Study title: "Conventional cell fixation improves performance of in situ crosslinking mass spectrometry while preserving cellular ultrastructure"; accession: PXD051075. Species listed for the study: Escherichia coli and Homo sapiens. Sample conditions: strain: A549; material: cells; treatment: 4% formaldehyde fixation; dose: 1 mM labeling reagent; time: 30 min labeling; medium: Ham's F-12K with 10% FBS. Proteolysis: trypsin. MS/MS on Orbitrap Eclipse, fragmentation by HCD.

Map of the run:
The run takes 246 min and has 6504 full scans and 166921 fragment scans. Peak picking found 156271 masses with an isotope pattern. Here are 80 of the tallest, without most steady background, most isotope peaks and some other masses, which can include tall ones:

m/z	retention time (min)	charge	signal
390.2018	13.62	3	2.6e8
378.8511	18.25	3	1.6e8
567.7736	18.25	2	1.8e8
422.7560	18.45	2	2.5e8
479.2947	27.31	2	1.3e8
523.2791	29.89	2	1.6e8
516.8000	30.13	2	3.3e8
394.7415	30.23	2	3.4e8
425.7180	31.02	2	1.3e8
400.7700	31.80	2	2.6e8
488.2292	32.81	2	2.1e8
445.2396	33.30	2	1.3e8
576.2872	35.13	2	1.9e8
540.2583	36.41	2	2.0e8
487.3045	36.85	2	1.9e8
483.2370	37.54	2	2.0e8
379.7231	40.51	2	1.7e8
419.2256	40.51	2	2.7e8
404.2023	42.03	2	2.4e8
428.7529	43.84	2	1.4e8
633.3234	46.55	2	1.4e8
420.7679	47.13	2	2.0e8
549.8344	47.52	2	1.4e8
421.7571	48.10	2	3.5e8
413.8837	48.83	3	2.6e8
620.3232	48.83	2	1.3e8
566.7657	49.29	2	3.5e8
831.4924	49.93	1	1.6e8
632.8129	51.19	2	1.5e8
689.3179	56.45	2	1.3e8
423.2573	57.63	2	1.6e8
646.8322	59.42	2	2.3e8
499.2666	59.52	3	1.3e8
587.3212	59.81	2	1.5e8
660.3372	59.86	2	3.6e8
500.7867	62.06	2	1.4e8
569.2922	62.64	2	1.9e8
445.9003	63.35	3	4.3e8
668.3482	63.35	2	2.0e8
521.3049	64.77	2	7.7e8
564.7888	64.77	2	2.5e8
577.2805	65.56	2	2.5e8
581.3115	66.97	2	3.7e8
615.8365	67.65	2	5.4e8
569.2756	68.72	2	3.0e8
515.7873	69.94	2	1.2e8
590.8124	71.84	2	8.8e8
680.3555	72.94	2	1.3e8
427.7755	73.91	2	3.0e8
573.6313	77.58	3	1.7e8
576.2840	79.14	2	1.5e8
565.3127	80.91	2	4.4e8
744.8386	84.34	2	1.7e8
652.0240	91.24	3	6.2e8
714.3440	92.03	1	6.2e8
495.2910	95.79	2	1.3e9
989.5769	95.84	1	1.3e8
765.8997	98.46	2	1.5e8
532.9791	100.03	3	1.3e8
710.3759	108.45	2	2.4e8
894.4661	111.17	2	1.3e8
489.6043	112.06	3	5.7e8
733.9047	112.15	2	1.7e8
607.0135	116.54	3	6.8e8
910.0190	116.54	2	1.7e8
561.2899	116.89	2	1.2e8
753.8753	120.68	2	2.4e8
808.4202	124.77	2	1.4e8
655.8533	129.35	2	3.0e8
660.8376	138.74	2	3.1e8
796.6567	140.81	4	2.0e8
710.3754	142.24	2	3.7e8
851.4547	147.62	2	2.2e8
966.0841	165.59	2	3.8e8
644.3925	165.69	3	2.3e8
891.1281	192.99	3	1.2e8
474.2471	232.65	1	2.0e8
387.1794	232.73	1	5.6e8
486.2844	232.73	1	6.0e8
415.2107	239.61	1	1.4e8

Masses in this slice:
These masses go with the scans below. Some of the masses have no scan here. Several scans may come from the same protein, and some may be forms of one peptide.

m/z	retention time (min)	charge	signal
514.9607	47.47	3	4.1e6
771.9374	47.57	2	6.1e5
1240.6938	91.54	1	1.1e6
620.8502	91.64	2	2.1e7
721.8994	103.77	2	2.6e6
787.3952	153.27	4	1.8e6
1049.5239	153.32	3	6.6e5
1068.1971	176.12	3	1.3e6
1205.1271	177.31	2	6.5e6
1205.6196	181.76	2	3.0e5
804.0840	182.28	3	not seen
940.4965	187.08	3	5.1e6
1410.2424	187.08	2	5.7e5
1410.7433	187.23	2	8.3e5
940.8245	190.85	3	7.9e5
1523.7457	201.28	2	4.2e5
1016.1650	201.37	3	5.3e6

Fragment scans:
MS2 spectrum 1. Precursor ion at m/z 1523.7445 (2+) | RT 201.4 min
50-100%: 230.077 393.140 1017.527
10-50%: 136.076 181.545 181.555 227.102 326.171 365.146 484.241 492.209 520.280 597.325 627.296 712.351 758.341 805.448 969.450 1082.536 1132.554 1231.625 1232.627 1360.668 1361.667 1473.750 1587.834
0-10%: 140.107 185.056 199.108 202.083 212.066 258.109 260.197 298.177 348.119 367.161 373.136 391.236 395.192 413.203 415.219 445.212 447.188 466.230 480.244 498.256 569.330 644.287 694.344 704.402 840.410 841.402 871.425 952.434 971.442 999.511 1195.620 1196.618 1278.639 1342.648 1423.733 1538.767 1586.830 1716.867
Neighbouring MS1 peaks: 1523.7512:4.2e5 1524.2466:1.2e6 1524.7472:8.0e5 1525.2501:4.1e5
Match: DNYVPEVSALDQEIIEVDPDTK(prop)EMLK - fairly confident
From: Small ribosomal subunit protein eS17 (RPS17, P08708)
Peak identities:
- 136.076: Y immonium
- 199.108: internal PE-CO
- 202.083: a2
- 212.066: b2-H2O
- 227.102: internal PE
- 230.077: b2
- 258.109: internal QE
- 260.197: y2
- 326.171: internal VPE
- 365.146: a3
- 373.136: internal DQE
- 391.236: y3
- 393.140: b3
- 413.203: internal PEVS
- 415.219: internal TK(prop)E
- 445.212: internal K(prop)EM
- 484.241: internal PEVSA
- 492.209: b4
- 498.256: internal PDTK(prop)
- 520.280: y4
- 597.325: internal PEVSAL
- 627.296: internal PDTK(prop)E
- 704.402: y5
- 758.341: internal PDTK(prop)EM
- 805.448: y6
- 999.511: y8-H2O
- 1017.527: y8
- 1132.554: y9
- 1231.625: y10
- 1232.627: y10 iso1
- 1342.648: y11-H2O
- 1360.668: y11
- 1361.667: y11 iso1
- 1473.750: y12
- 1586.830: y13

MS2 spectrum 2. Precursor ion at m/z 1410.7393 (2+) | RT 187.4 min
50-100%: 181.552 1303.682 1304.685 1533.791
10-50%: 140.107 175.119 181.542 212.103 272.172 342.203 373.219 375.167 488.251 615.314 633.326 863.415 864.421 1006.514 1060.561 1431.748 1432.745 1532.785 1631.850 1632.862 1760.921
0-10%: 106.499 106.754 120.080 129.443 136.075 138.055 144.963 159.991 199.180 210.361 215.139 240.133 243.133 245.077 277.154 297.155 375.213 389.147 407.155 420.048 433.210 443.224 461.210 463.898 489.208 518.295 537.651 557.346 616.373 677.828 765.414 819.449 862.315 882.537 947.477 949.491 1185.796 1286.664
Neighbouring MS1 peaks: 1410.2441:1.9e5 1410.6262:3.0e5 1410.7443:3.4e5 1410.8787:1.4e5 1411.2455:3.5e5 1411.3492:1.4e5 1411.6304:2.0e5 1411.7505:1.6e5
Match: LLDFGSLSNLQVTQPTVGMNFK(cam)TPR - leaning
From: Small ribosomal subunit protein eS17 (RPS17, P08708), if the peptide is right
Peak identities:
- 120.080: F immonium
- 175.119: y1
- 199.180: a2
- 272.172: y2
- 342.203: b3
- 373.219: y3
- 407.155: internal DFGS
- 433.210: internal LDFG
- 443.224: internal SNLQ
- 615.314: b6-H2O
- 633.326: b6
- 819.449: y6
- 947.477: b9
- 1060.561: b10
- 1286.664: y11-H2O
- 1304.685: y11
- 1432.745: y12
- 1533.791: y13
- 1632.862: y14
- 1760.921: y15

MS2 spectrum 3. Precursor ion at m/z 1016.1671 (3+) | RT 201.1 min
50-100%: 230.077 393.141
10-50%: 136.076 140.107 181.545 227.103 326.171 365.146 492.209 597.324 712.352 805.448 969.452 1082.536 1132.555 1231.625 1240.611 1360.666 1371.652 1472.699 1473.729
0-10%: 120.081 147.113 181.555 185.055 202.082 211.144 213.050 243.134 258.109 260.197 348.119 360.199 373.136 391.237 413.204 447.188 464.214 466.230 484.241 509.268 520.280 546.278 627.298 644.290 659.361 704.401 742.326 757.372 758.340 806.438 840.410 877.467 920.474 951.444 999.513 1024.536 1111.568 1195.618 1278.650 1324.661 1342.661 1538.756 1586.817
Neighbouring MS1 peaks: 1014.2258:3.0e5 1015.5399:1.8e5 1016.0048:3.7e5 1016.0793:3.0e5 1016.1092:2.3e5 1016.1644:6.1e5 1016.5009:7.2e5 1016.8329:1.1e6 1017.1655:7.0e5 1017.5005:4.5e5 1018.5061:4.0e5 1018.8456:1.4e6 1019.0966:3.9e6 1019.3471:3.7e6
The same neutral mass as scan 1, at another charge and at about the same time. Recurring here: scan 1's y2, y3, y4, y5, y6, y9, y10 and y11.
Match: DNYVPEVSALDQEIIEVDPDTK(prop)EMLK - fairly confident
From: Small ribosomal subunit protein eS17 (RPS17, P08708)
Peak identities:
- 136.076: Y immonium
- 147.113: y1
- 202.082: a2
- 213.050: b2-NH3
- 227.103: internal PE
- 230.077: b2
- 243.134: internal EI
- 258.109: internal QE
- 260.197: y2
- 326.171: internal VPE
- 365.146: a3
- 373.136: internal DQE
- 391.237: y3
- 393.141: b3
- 413.204: internal PEVS
- 464.214: a4
- 484.241: internal PEVSA
- 492.209: b4
- 509.268: y8^2
- 520.280: y4
- 597.324: internal PEVSAL
- 627.298: internal PDTK(prop)E
- 704.401: y5
- 758.340: internal PDTK(prop)EM
- 805.448: y6
- 920.474: y7
- 999.513: y8-H2O
- 1132.555: y9
- 1231.625: y10
- 1342.661: y11-H2O
- 1360.666: y11

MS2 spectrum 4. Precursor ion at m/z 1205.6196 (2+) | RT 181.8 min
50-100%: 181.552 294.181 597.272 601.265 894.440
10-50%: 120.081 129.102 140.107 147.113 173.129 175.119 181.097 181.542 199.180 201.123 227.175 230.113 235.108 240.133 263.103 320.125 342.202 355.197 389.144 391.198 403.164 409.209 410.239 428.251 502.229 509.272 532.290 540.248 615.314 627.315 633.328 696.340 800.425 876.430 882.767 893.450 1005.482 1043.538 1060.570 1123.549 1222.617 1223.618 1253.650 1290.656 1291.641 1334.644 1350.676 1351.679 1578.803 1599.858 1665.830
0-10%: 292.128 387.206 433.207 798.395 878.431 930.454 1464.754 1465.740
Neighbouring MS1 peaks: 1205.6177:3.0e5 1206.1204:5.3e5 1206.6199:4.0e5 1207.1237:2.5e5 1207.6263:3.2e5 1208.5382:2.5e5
Match: LLDFGSLSNLQVTQPTVGMN(deam)FK - confident
From: Small ribosomal subunit protein eS17 (RPS17, P08708)
Peak identities:
- 120.081: F immonium
- 129.102: y1-H2O
- 147.113: y1
- 173.129: internal SL-CO
- 199.180: a2
- 201.123: internal SL
- 227.175: b2
- 230.113: internal TQ
- 235.108: internal DF-CO
- 263.103: internal DF
- 292.128: internal FGS
- 294.181: y2
- 320.125: internal DFG
- 342.202: b3
- 355.197: internal PTVG
- 391.198: y3-H2O
- 403.164: internal VGMN(deam)
- 409.209: y3
- 428.251: internal LSNL
- 433.207: internal LDFG
- 540.248: y4
- 597.272: y5
- 601.265: internal PTVGMN(deam)
- 615.314: b6-H2O
- 633.328: b6
- 696.340: y6
- 876.430: y8-H2O
- 894.440: y8
- 930.454: b9-NH3
- 1043.538: b10-NH3
- 1060.570: b10
- 1123.549: y10
- 1222.617: y11
- 1223.618: y11 iso1
- 1350.676: y12
- 1351.679: y12 iso1

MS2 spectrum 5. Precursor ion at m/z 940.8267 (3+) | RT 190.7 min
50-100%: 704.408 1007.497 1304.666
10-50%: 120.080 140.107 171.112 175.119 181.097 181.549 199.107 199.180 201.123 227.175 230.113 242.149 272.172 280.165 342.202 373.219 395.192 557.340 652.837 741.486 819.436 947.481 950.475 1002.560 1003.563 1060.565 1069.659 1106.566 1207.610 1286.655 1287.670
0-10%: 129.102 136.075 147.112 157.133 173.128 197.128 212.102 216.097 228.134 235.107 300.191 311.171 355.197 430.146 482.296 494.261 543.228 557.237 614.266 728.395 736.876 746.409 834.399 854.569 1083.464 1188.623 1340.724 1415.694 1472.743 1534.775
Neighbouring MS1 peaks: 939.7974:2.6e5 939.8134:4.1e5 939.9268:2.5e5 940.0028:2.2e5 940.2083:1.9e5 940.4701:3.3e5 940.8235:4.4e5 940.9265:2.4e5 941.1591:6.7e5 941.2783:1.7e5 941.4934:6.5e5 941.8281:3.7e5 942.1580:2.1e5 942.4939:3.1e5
Relative to scan 4, the neutral mass is about 410.23 Da heavier. Shared peaks include that scan's b2, b3 and b10. Moved by the same mass: that scan's y3 to 819.436 (y6 here), y4 to 950.475 (y7 here), y5 to 1007.497 (y8 here), y6 to 1106.566 (y9 here), y8 to 1304.666 (y11 here).
Match: LLDFGSLSNLQVTQPTVGMNFK(cam)TPR - leaning
From: Small ribosomal subunit protein eS17 (RPS17, P08708), if the peptide is right
Peak identities:
- 120.080: F immonium
- 171.112: internal PT-CO
- 173.128: internal SL-CO
- 175.119: y1
- 181.097: internal PT-H2O
- 199.107: internal PT
- 199.180: a2
- 201.123: internal SL
- 212.102: internal TQ-H2O
- 227.175: b2
- 228.134: internal NL
- 230.113: internal TQ
- 242.149: internal LQ
- 272.172: y2
- 342.202: b3
- 355.197: internal PTVG
- 373.219: y3
- 652.837: y11^2
- 728.395: b7-H2O
- 746.409: b7
- 819.436: y6
- 947.481: b9
- 950.475: y7
- 1007.497: y8
- 1060.565: b10
- 1106.566: y9
- 1188.623: b11
- 1207.610: y10
- 1286.655: y11-H2O
- 1287.670: b12
- 1304.666: y11
- 1415.694: y12-NH3

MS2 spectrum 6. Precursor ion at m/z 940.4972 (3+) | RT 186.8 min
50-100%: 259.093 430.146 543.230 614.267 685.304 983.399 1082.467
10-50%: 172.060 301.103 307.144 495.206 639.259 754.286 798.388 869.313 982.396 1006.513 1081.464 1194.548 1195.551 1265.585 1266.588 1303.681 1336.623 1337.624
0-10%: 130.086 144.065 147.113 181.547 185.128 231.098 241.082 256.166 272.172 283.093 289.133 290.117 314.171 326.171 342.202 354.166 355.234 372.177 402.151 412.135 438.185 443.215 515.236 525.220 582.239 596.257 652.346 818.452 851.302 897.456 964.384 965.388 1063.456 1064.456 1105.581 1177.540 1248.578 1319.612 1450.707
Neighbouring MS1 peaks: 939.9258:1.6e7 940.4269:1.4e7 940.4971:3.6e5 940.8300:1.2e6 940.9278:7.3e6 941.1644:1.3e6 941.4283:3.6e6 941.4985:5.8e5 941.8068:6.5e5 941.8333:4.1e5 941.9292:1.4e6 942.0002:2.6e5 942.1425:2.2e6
Match: no confident match

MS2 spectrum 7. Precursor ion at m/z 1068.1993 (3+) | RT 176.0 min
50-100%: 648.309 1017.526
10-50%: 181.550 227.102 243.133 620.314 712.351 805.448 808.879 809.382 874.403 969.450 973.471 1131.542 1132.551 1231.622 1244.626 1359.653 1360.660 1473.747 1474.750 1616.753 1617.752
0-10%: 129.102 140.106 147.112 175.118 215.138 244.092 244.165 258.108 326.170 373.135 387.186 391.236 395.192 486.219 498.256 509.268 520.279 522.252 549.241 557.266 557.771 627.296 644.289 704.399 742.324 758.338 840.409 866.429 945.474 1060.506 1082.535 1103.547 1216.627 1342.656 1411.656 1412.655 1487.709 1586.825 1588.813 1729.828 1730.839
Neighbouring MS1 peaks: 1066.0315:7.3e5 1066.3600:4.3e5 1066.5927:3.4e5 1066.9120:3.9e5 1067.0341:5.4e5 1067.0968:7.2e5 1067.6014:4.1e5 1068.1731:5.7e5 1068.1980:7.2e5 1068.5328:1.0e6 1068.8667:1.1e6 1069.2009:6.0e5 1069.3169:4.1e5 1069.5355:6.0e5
Against scan 3, the neutral mass is about 156.10 Da heavier. Shared peaks include that scan's y3, y4, y5, y6, y8^2, y9, y10 and y11. Moved by the same mass: that scan's b3 to 549.241 (b4 here), b4 to 648.309 (b5 here).
Match: RDNYVPEVSALDQEIIEVDPDTK(prop)EMLK - fairly confident
From: Small ribosomal subunit protein eS17 (RPS17, P08708)
Peak identities:
- 129.102: y1-H2O
- 147.112: y1
- 215.138: internal EI-CO
- 227.102: internal PE
- 243.133: internal EI
- 244.092: internal DQ
- 258.108: internal QE
- 326.170: internal VPE
- 373.135: internal DQE
- 387.186: internal EVSA
- 391.236: y3
- 486.219: internal LDQE
- 498.256: internal PDTK(prop)
- 509.268: y8^2
- 520.279: y4
- 549.241: b4
- 557.266: b10-H2O^2
- 557.771: b10-H2O^2 iso1
- 620.314: a5
- 627.296: internal PDTK(prop)E
- 648.309: b5
- 704.399: y5
- 758.338: internal PDTK(prop)EM
- 805.448: y6
- 808.879: b14^2
- 809.382: b14^2 iso1
- 874.403: b7
- 945.474: a8
- 973.471: b8
- 1017.526: y8
- 1060.506: b9
- 1103.547: a10
- 1131.542: b10
- 1132.551: y9
- 1216.627: a11
- 1231.622: y10
- 1244.626: b11
- 1342.656: y11-H2O
- 1359.653: b12
- 1360.660: y11
- 1473.747: y12
- 1474.750: y12 iso1
- 1487.709: b13
- 1586.825: y13
- 1616.753: b14
- 1617.752: b14 iso1
- 1729.828: b15
- 1730.839: b15 iso1

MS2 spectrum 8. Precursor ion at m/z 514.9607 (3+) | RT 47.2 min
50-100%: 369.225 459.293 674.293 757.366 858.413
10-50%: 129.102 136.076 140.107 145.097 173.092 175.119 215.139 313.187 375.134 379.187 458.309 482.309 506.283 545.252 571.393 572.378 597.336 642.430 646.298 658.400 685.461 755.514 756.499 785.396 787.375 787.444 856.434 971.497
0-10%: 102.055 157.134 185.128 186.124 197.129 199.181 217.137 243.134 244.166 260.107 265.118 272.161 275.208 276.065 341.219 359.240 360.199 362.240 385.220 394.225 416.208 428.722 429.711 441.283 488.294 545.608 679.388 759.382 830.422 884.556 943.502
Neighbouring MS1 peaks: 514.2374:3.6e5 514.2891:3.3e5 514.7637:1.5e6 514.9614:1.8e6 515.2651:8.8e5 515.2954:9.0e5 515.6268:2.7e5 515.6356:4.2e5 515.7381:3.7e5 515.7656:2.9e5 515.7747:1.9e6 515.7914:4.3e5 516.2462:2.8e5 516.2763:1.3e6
Match: RVC(cam)EEIAIIPSKK - confident
From: Small ribosomal subunit protein eS17 (RPS17, P08708)
Peak identities:
- 102.055: E immonium
- 129.102: y1-H2O
- 275.208: y2
- 313.187: internal PSK
- 362.240: y3
- 416.208: b3
- 429.711: b7^2
- 441.283: y4-H2O
- 459.293: y4
- 545.252: b4
- 572.378: y5
- 646.298: a5
- 674.293: b5
- 685.461: y6
- 756.499: y7
- 759.382: a6
- 787.375: b6
- 830.422: a7
- 858.413: b7
- 943.502: a8
- 971.497: b8
Looks chimeric with: TAVC(cam)DIPPR [z=2] - b2 173.092, y1 175.119, b3 272.161, y3 369.225, y4 482.309, y5 597.336, y6 757.366, y7 856.434

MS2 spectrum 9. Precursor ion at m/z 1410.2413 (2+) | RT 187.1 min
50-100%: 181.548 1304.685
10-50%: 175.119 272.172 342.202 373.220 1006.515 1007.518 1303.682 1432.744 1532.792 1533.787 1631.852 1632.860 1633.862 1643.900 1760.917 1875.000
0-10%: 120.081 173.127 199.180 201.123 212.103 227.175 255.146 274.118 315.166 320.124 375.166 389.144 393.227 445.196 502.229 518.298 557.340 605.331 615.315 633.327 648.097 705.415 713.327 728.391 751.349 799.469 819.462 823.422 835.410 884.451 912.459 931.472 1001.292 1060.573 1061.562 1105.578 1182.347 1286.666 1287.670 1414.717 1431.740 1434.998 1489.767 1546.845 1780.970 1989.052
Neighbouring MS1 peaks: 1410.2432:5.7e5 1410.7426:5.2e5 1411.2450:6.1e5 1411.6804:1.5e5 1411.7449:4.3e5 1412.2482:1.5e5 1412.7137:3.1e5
Relative to scan 4, the neutral mass is about 409.24 Da heavier. The peaks in common include that scan's b2, b3, b6 and b10. Moved by the same mass: that scan's y5 to 1006.515 (y8 here), y6 to 1105.578 (y9 here), y8 to 1303.682 (y11 here), y10 to 1532.792 (y13 here), y11 to 1631.852 (y14 here).
Match: LLDFGSLSNLQVTQPTVGMNFK(prop)TPR - fairly confident
From: Small ribosomal subunit protein eS17 (RPS17, P08708)
Peak identities:
- 120.081: F immonium
- 175.119: y1
- 199.180: a2
- 227.175: b2
- 255.146: y2-NH3
- 272.172: y2
- 315.166: internal LSN
- 320.124: internal DFG
- 342.202: b3
- 373.220: y3
- 557.340: y4
- 605.331: a6
- 615.315: b6-H2O
- 633.327: b6
- 728.391: b7-H2O
- 931.472: y7-H2O
- 1006.515: y8
- 1060.573: b10
- 1105.578: y9
- 1286.666: y11-NH3
- 1287.670: y11-NH3 iso1
- 1303.682: y11
- 1414.717: y12-NH3
- 1431.740: y12
- 1532.792: y13
- 1533.787: y13 iso1
- 1631.852: y14
- 1632.860: y14 iso1
- 1633.862: y14 iso2

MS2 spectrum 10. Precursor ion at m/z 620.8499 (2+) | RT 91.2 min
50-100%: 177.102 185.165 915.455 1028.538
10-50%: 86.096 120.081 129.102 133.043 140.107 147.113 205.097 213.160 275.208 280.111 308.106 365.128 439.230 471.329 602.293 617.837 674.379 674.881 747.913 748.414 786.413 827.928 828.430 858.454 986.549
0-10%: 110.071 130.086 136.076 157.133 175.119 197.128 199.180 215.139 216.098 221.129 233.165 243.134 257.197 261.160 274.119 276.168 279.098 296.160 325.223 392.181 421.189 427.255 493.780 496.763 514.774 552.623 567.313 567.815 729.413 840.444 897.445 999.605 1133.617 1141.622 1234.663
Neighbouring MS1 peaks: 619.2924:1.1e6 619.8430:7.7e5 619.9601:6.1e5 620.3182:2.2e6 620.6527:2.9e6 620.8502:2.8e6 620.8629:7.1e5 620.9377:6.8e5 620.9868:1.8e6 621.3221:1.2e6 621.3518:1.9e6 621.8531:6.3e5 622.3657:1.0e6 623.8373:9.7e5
Match: VIIEK(prop)YYTR - fairly confident
From: Small ribosomal subunit protein eS17 (RPS17, P08708)
Peak identities:
- 86.096: L/I immonium
- 136.076: Y immonium
- 175.119: y1
- 185.165: a2
- 213.160: b2
- 276.168: y2
- 427.255: internal IEK(prop)
- 439.230: y3
- 514.774: y7^2
- 602.293: y4
- 786.413: y5
- 897.445: y6-H2O
- 915.455: y6
- 1028.538: y7
- 1141.622: y8

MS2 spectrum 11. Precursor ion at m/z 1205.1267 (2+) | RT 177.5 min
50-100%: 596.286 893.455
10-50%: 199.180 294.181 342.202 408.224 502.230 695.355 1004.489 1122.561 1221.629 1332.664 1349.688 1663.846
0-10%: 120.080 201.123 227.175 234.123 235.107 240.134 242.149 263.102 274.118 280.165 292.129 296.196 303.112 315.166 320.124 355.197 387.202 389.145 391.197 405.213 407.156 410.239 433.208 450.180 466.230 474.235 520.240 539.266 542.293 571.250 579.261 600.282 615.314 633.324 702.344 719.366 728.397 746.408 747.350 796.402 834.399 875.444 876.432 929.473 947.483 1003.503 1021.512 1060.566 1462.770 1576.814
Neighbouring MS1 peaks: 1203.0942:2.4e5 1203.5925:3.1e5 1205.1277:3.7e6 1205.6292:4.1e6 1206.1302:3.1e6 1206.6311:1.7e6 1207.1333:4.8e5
Compared with scan 4, the neutral mass is about 0.99 Da lighter. Recurring here: that scan's b2, b3, b6, b10 and y2. Moved by the same mass: that scan's y3 to 408.224, y4 to 539.266, y5 to 596.286, y6 to 695.355, y8 to 893.455.
Match: LLDFGSLSNLQVTQPTVGMNFK - confident
From: Small ribosomal subunit protein eS17 (RPS17, P08708)
Peak identities:
- 120.080: F immonium
- 199.180: a2
- 201.123: internal SL
- 227.175: b2
- 235.107: internal DF-CO
- 242.149: internal LQ
- 263.102: internal DF
- 274.118: internal FGS-H2O
- 292.129: internal FGS
- 294.181: y2
- 303.112: internal GMN
- 315.166: internal LSN
- 320.124: internal DFG
- 342.202: b3
- 355.197: internal PTVG
- 391.197: y3-NH3
- 405.213: internal FGSL
- 407.156: internal DFGS
- 408.224: y3
- 433.208: internal LDFG
- 450.180: internal GMNF
- 539.266: y4
- 579.261: y5-NH3
- 596.286: y5
- 600.282: internal PTVGMN
- 615.314: b6-H2O
- 633.324: b6
- 695.355: y6
- 728.397: b7-H2O
- 746.408: b7
- 796.402: y7
- 875.444: y8-H2O
- 876.432: y8-NH3
- 893.455: y8
- 929.473: b9-H2O
- 947.483: b9
- 1003.503: y9-H2O
- 1004.489: y9-NH3
- 1021.512: y9
- 1060.566: b10
- 1122.561: y10
- 1221.629: y11
- 1332.664: y12-NH3
- 1349.688: y12
- 1462.770: y13
- 1576.814: y14
- 1663.846: y15

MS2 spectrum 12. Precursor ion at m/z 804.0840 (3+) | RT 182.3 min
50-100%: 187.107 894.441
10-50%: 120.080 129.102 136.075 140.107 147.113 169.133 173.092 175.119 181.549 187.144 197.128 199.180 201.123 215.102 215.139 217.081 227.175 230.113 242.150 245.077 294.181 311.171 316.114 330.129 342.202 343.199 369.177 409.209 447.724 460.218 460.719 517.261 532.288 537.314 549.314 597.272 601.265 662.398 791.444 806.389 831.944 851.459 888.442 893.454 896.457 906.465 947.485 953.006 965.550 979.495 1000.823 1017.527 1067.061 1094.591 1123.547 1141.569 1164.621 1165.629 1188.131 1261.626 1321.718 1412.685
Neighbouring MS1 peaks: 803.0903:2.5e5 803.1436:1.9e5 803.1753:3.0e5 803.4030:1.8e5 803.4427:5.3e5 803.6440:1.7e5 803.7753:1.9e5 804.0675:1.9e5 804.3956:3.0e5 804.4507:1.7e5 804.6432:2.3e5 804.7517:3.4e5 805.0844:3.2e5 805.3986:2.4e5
The same neutral mass as scan 4, at another charge. The peaks in common include that scan's b2, b3, y1, y2, y3, y5, y8 and y10.
Match: LLDFGSLSNLQVTQPTVGMN(deam)FK - fairly confident
From: Small ribosomal subunit protein eS17 (RPS17, P08708)
Peak identities:
- 120.080: F immonium
- 129.102: y1-H2O
- 147.113: y1
- 199.180: a2
- 227.175: b2
- 294.181: y2
- 342.202: b3
- 409.209: y3
- 447.724: y8^2
- 597.272: y5
- 601.265: internal PTVGMN(deam)
- 894.441: y8
- 947.485: b9
- 1123.547: y10

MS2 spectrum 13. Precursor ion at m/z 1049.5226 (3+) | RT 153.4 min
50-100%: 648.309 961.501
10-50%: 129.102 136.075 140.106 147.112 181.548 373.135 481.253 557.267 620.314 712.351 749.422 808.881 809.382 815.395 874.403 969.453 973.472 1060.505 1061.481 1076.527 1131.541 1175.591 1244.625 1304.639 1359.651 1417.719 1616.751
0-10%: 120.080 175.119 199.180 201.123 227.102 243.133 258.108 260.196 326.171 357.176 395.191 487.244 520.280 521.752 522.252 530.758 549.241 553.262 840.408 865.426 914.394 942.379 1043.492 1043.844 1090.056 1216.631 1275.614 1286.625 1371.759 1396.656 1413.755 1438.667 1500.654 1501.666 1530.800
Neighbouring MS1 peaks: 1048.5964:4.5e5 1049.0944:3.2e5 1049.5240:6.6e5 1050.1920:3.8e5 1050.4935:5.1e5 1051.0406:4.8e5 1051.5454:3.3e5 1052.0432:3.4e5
Against scan 7, this peptide measures about 56.03 Da lighter. The peaks in common include that scan's b9, b10, b11, b12, b14, b14^2, y1 and y4. Moved by the same mass, divided by the ion's charge: that scan's y6 to 749.422, y8 to 961.501, y8^2 to 481.253, y9 to 1076.527, y10 to 1175.591.
Match: RDNYVPEVSALDQEIIEVDPDTKEMLK - confident
From: Small ribosomal subunit protein eS17 (RPS17, P08708)
Peak identities:
- 129.102: y1-H2O
- 136.075: Y immonium
- 147.112: y1
- 227.102: internal PE
- 243.133: internal EI
- 258.108: internal QE
- 260.196: y2
- 326.171: internal VPE
- 357.176: internal LDQ
- 373.135: internal DQE
- 481.253: y8^2
- 487.244: b8^2
- 520.280: y4
- 521.752: b9-H2O^2
- 522.252: b9-H2O^2 iso1
- 530.758: b9^2
- 549.241: b4
- 557.267: b10-H2O^2
- 620.314: a5
- 648.309: b5
- 749.422: y6
- 808.881: b14^2
- 809.382: b14^2 iso1
- 865.426: b15^2
- 874.403: b7
- 961.501: y8
- 973.472: b8
- 1043.844: prec-NH3^3
- 1060.505: b9
- 1076.527: y9
- 1131.541: b10
- 1175.591: y10
- 1216.631: a11
- 1244.625: b11
- 1286.625: y11-H2O
- 1304.639: y11
- 1359.651: b12
- 1417.719: y12
- 1530.800: y13
- 1616.751: b14

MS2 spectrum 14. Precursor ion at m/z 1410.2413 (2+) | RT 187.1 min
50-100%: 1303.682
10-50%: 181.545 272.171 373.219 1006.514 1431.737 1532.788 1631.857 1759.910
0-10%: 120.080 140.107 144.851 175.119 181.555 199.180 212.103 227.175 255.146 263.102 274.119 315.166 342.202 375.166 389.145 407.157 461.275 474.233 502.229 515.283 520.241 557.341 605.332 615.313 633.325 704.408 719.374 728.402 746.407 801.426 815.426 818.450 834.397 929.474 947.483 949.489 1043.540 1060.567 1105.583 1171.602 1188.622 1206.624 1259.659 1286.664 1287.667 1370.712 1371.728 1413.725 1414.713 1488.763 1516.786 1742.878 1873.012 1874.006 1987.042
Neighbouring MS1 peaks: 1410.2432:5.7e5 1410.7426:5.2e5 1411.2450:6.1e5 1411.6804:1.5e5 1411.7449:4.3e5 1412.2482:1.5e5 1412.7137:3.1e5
Same precursor as scan 9 and at about the same time. Recurring here: that scan's y3, y4, y8, y9, y11, y12, y13 and y14.
Match: LLDFGSLSNLQVTQPTVGMNFK(prop)TPR - fairly confident
From: Small ribosomal subunit protein eS17 (RPS17, P08708)
Peak identities:
- 120.080: F immonium
- 175.119: y1
- 199.180: a2
- 227.175: b2
- 255.146: y2-NH3
- 263.102: internal DF
- 272.171: y2
- 315.166: internal LSN
- 342.202: b3
- 373.219: y3
- 407.157: internal DFGS
- 557.341: y4
- 605.332: a6
- 615.313: b6-H2O
- 633.325: b6
- 704.408: y5
- 728.402: b7-H2O
- 746.407: b7
- 801.426: y6-NH3
- 815.426: b8-H2O
- 818.450: y6
- 929.474: b9-H2O
- 947.483: b9
- 949.489: y7
- 1006.514: y8
- 1043.540: b10-NH3
- 1060.567: b10
- 1105.583: y9
- 1171.602: b11-NH3
- 1188.622: b11
- 1206.624: y10
- 1286.664: y11-NH3
- 1287.667: y11-NH3 iso1
- 1303.682: y11
- 1413.725: y12-H2O
- 1414.713: y12-NH3
- 1431.737: y12
- 1516.786: b14
- 1532.788: y13
- 1631.857: y14
- 1742.878: y15-NH3
- 1759.910: y15
- 1873.012: y16
- 1874.006: y16 iso1
- 1987.042: y17

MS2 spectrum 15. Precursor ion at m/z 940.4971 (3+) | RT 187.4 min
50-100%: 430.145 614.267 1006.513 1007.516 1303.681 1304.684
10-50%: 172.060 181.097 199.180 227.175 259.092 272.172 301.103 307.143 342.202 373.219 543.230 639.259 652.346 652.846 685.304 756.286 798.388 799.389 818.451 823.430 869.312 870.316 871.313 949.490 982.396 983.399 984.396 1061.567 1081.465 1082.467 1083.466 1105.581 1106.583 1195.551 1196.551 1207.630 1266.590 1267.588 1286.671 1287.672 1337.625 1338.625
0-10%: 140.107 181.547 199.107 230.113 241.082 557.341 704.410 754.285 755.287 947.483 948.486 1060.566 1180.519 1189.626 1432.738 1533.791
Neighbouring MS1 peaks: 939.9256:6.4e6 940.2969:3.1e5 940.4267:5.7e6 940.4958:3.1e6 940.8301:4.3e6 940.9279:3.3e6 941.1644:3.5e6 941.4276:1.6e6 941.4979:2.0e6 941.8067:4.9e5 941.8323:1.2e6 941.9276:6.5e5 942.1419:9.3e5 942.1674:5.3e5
Same neutral mass as scan 9, in a different charge state and at about the same time. Recurring here: scan 9's b3, b10, y2, y3, y4, y8, y9 and y11.
Match: LLDFGSLSNLQVTQPTVGMNFK(prop)TPR - fairly confident
From: Small ribosomal subunit protein eS17 (RPS17, P08708)
Peak identities:
- 199.180: a2
- 227.175: b2
- 272.172: y2
- 342.202: b3
- 373.219: y3
- 557.341: y4
- 652.346: y11^2
- 652.846: y11^2 iso1
- 704.410: y5
- 818.451: y6
- 947.483: b9
- 948.486: b9 iso1
- 949.490: y7
- 1006.513: y8
- 1007.516: y8 iso1
- 1060.566: b10
- 1061.567: b10 iso1
- 1105.581: y9
- 1106.583: y9 iso1
- 1303.681: y11

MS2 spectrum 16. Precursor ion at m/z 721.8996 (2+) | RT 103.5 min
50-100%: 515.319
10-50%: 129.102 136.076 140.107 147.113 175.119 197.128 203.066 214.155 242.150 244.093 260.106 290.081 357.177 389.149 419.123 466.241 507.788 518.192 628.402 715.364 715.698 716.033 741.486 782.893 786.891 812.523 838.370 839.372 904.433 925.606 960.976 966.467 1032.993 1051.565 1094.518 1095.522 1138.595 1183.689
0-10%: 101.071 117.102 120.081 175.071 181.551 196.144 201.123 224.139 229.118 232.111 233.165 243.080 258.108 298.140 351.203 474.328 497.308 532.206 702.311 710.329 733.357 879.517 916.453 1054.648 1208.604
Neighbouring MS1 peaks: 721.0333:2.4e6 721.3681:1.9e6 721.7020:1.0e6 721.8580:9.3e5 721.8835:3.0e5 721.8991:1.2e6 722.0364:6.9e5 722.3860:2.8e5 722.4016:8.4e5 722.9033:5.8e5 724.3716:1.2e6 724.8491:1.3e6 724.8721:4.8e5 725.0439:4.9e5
Match: VC(cam)EEIAIIPSK(prop)K - fairly confident
From: Small ribosomal subunit protein eS17 (RPS17, P08708)
Peak identities:
- 129.102: y1-H2O
- 147.113: y1
- 232.111: a2
- 260.106: b2
- 389.149: b3
- 419.123: internal C(cam)EE
- 497.308: y4-H2O
- 515.319: y4
- 518.192: b4
- 532.206: internal C(cam)EEI
- 628.402: y5
- 702.311: b6
- 741.486: y6
- 812.523: y7
- 925.606: y8
- 1054.648: y9
- 1183.689: y10

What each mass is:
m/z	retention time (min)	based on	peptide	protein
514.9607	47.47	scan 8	RVC(cam)EEIAIIPSKK	RPS17
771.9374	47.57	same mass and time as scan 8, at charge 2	RVC(cam)EEIAIIPSKK	RPS17
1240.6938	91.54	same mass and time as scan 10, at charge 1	VIIEK(prop)YYTR	RPS17
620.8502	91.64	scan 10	VIIEK(prop)YYTR	RPS17
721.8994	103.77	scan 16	VC(cam)EEIAIIPSK(prop)K	RPS17
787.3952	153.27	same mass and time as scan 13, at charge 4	RDNYVPEVSALDQEIIEVDPDTKEMLK	RPS17
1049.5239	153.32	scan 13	RDNYVPEVSALDQEIIEVDPDTKEMLK	RPS17
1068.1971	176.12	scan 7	RDNYVPEVSALDQEIIEVDPDTK(prop)EMLK	RPS17
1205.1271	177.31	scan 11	LLDFGSLSNLQVTQPTVGMNFK	RPS17
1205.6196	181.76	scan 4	LLDFGSLSNLQVTQPTVGMN(deam)FK	RPS17
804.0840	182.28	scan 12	LLDFGSLSNLQVTQPTVGMN(deam)FK	RPS17
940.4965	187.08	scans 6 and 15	LLDFGSLSNLQVTQPTVGMNFK(prop)TPR	RPS17
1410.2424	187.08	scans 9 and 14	LLDFGSLSNLQVTQPTVGMNFK(prop)TPR	RPS17
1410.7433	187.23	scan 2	LLDFGSLSNLQVTQPTVGMNFK(cam)TPR (uncertain)	RPS17, if the peptide is right
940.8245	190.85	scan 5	LLDFGSLSNLQVTQPTVGMNFK(cam)TPR (uncertain)	RPS17, if the peptide is right
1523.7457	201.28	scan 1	DNYVPEVSALDQEIIEVDPDTK(prop)EMLK	RPS17
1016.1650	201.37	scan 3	DNYVPEVSALDQEIIEVDPDTK(prop)EMLK	RPS17

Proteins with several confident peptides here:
- Scans 1, 3, 4, 7, 8, 9, 10, 11, 12, 13, 14, 15 and 16: 7 peptides of Small ribosomal subunit protein eS17 (RPS17, P08708). These scans cover residues 15-23, 33-45 and 81-132 of its 135 residues. Scans 2 and 5 may belong here too.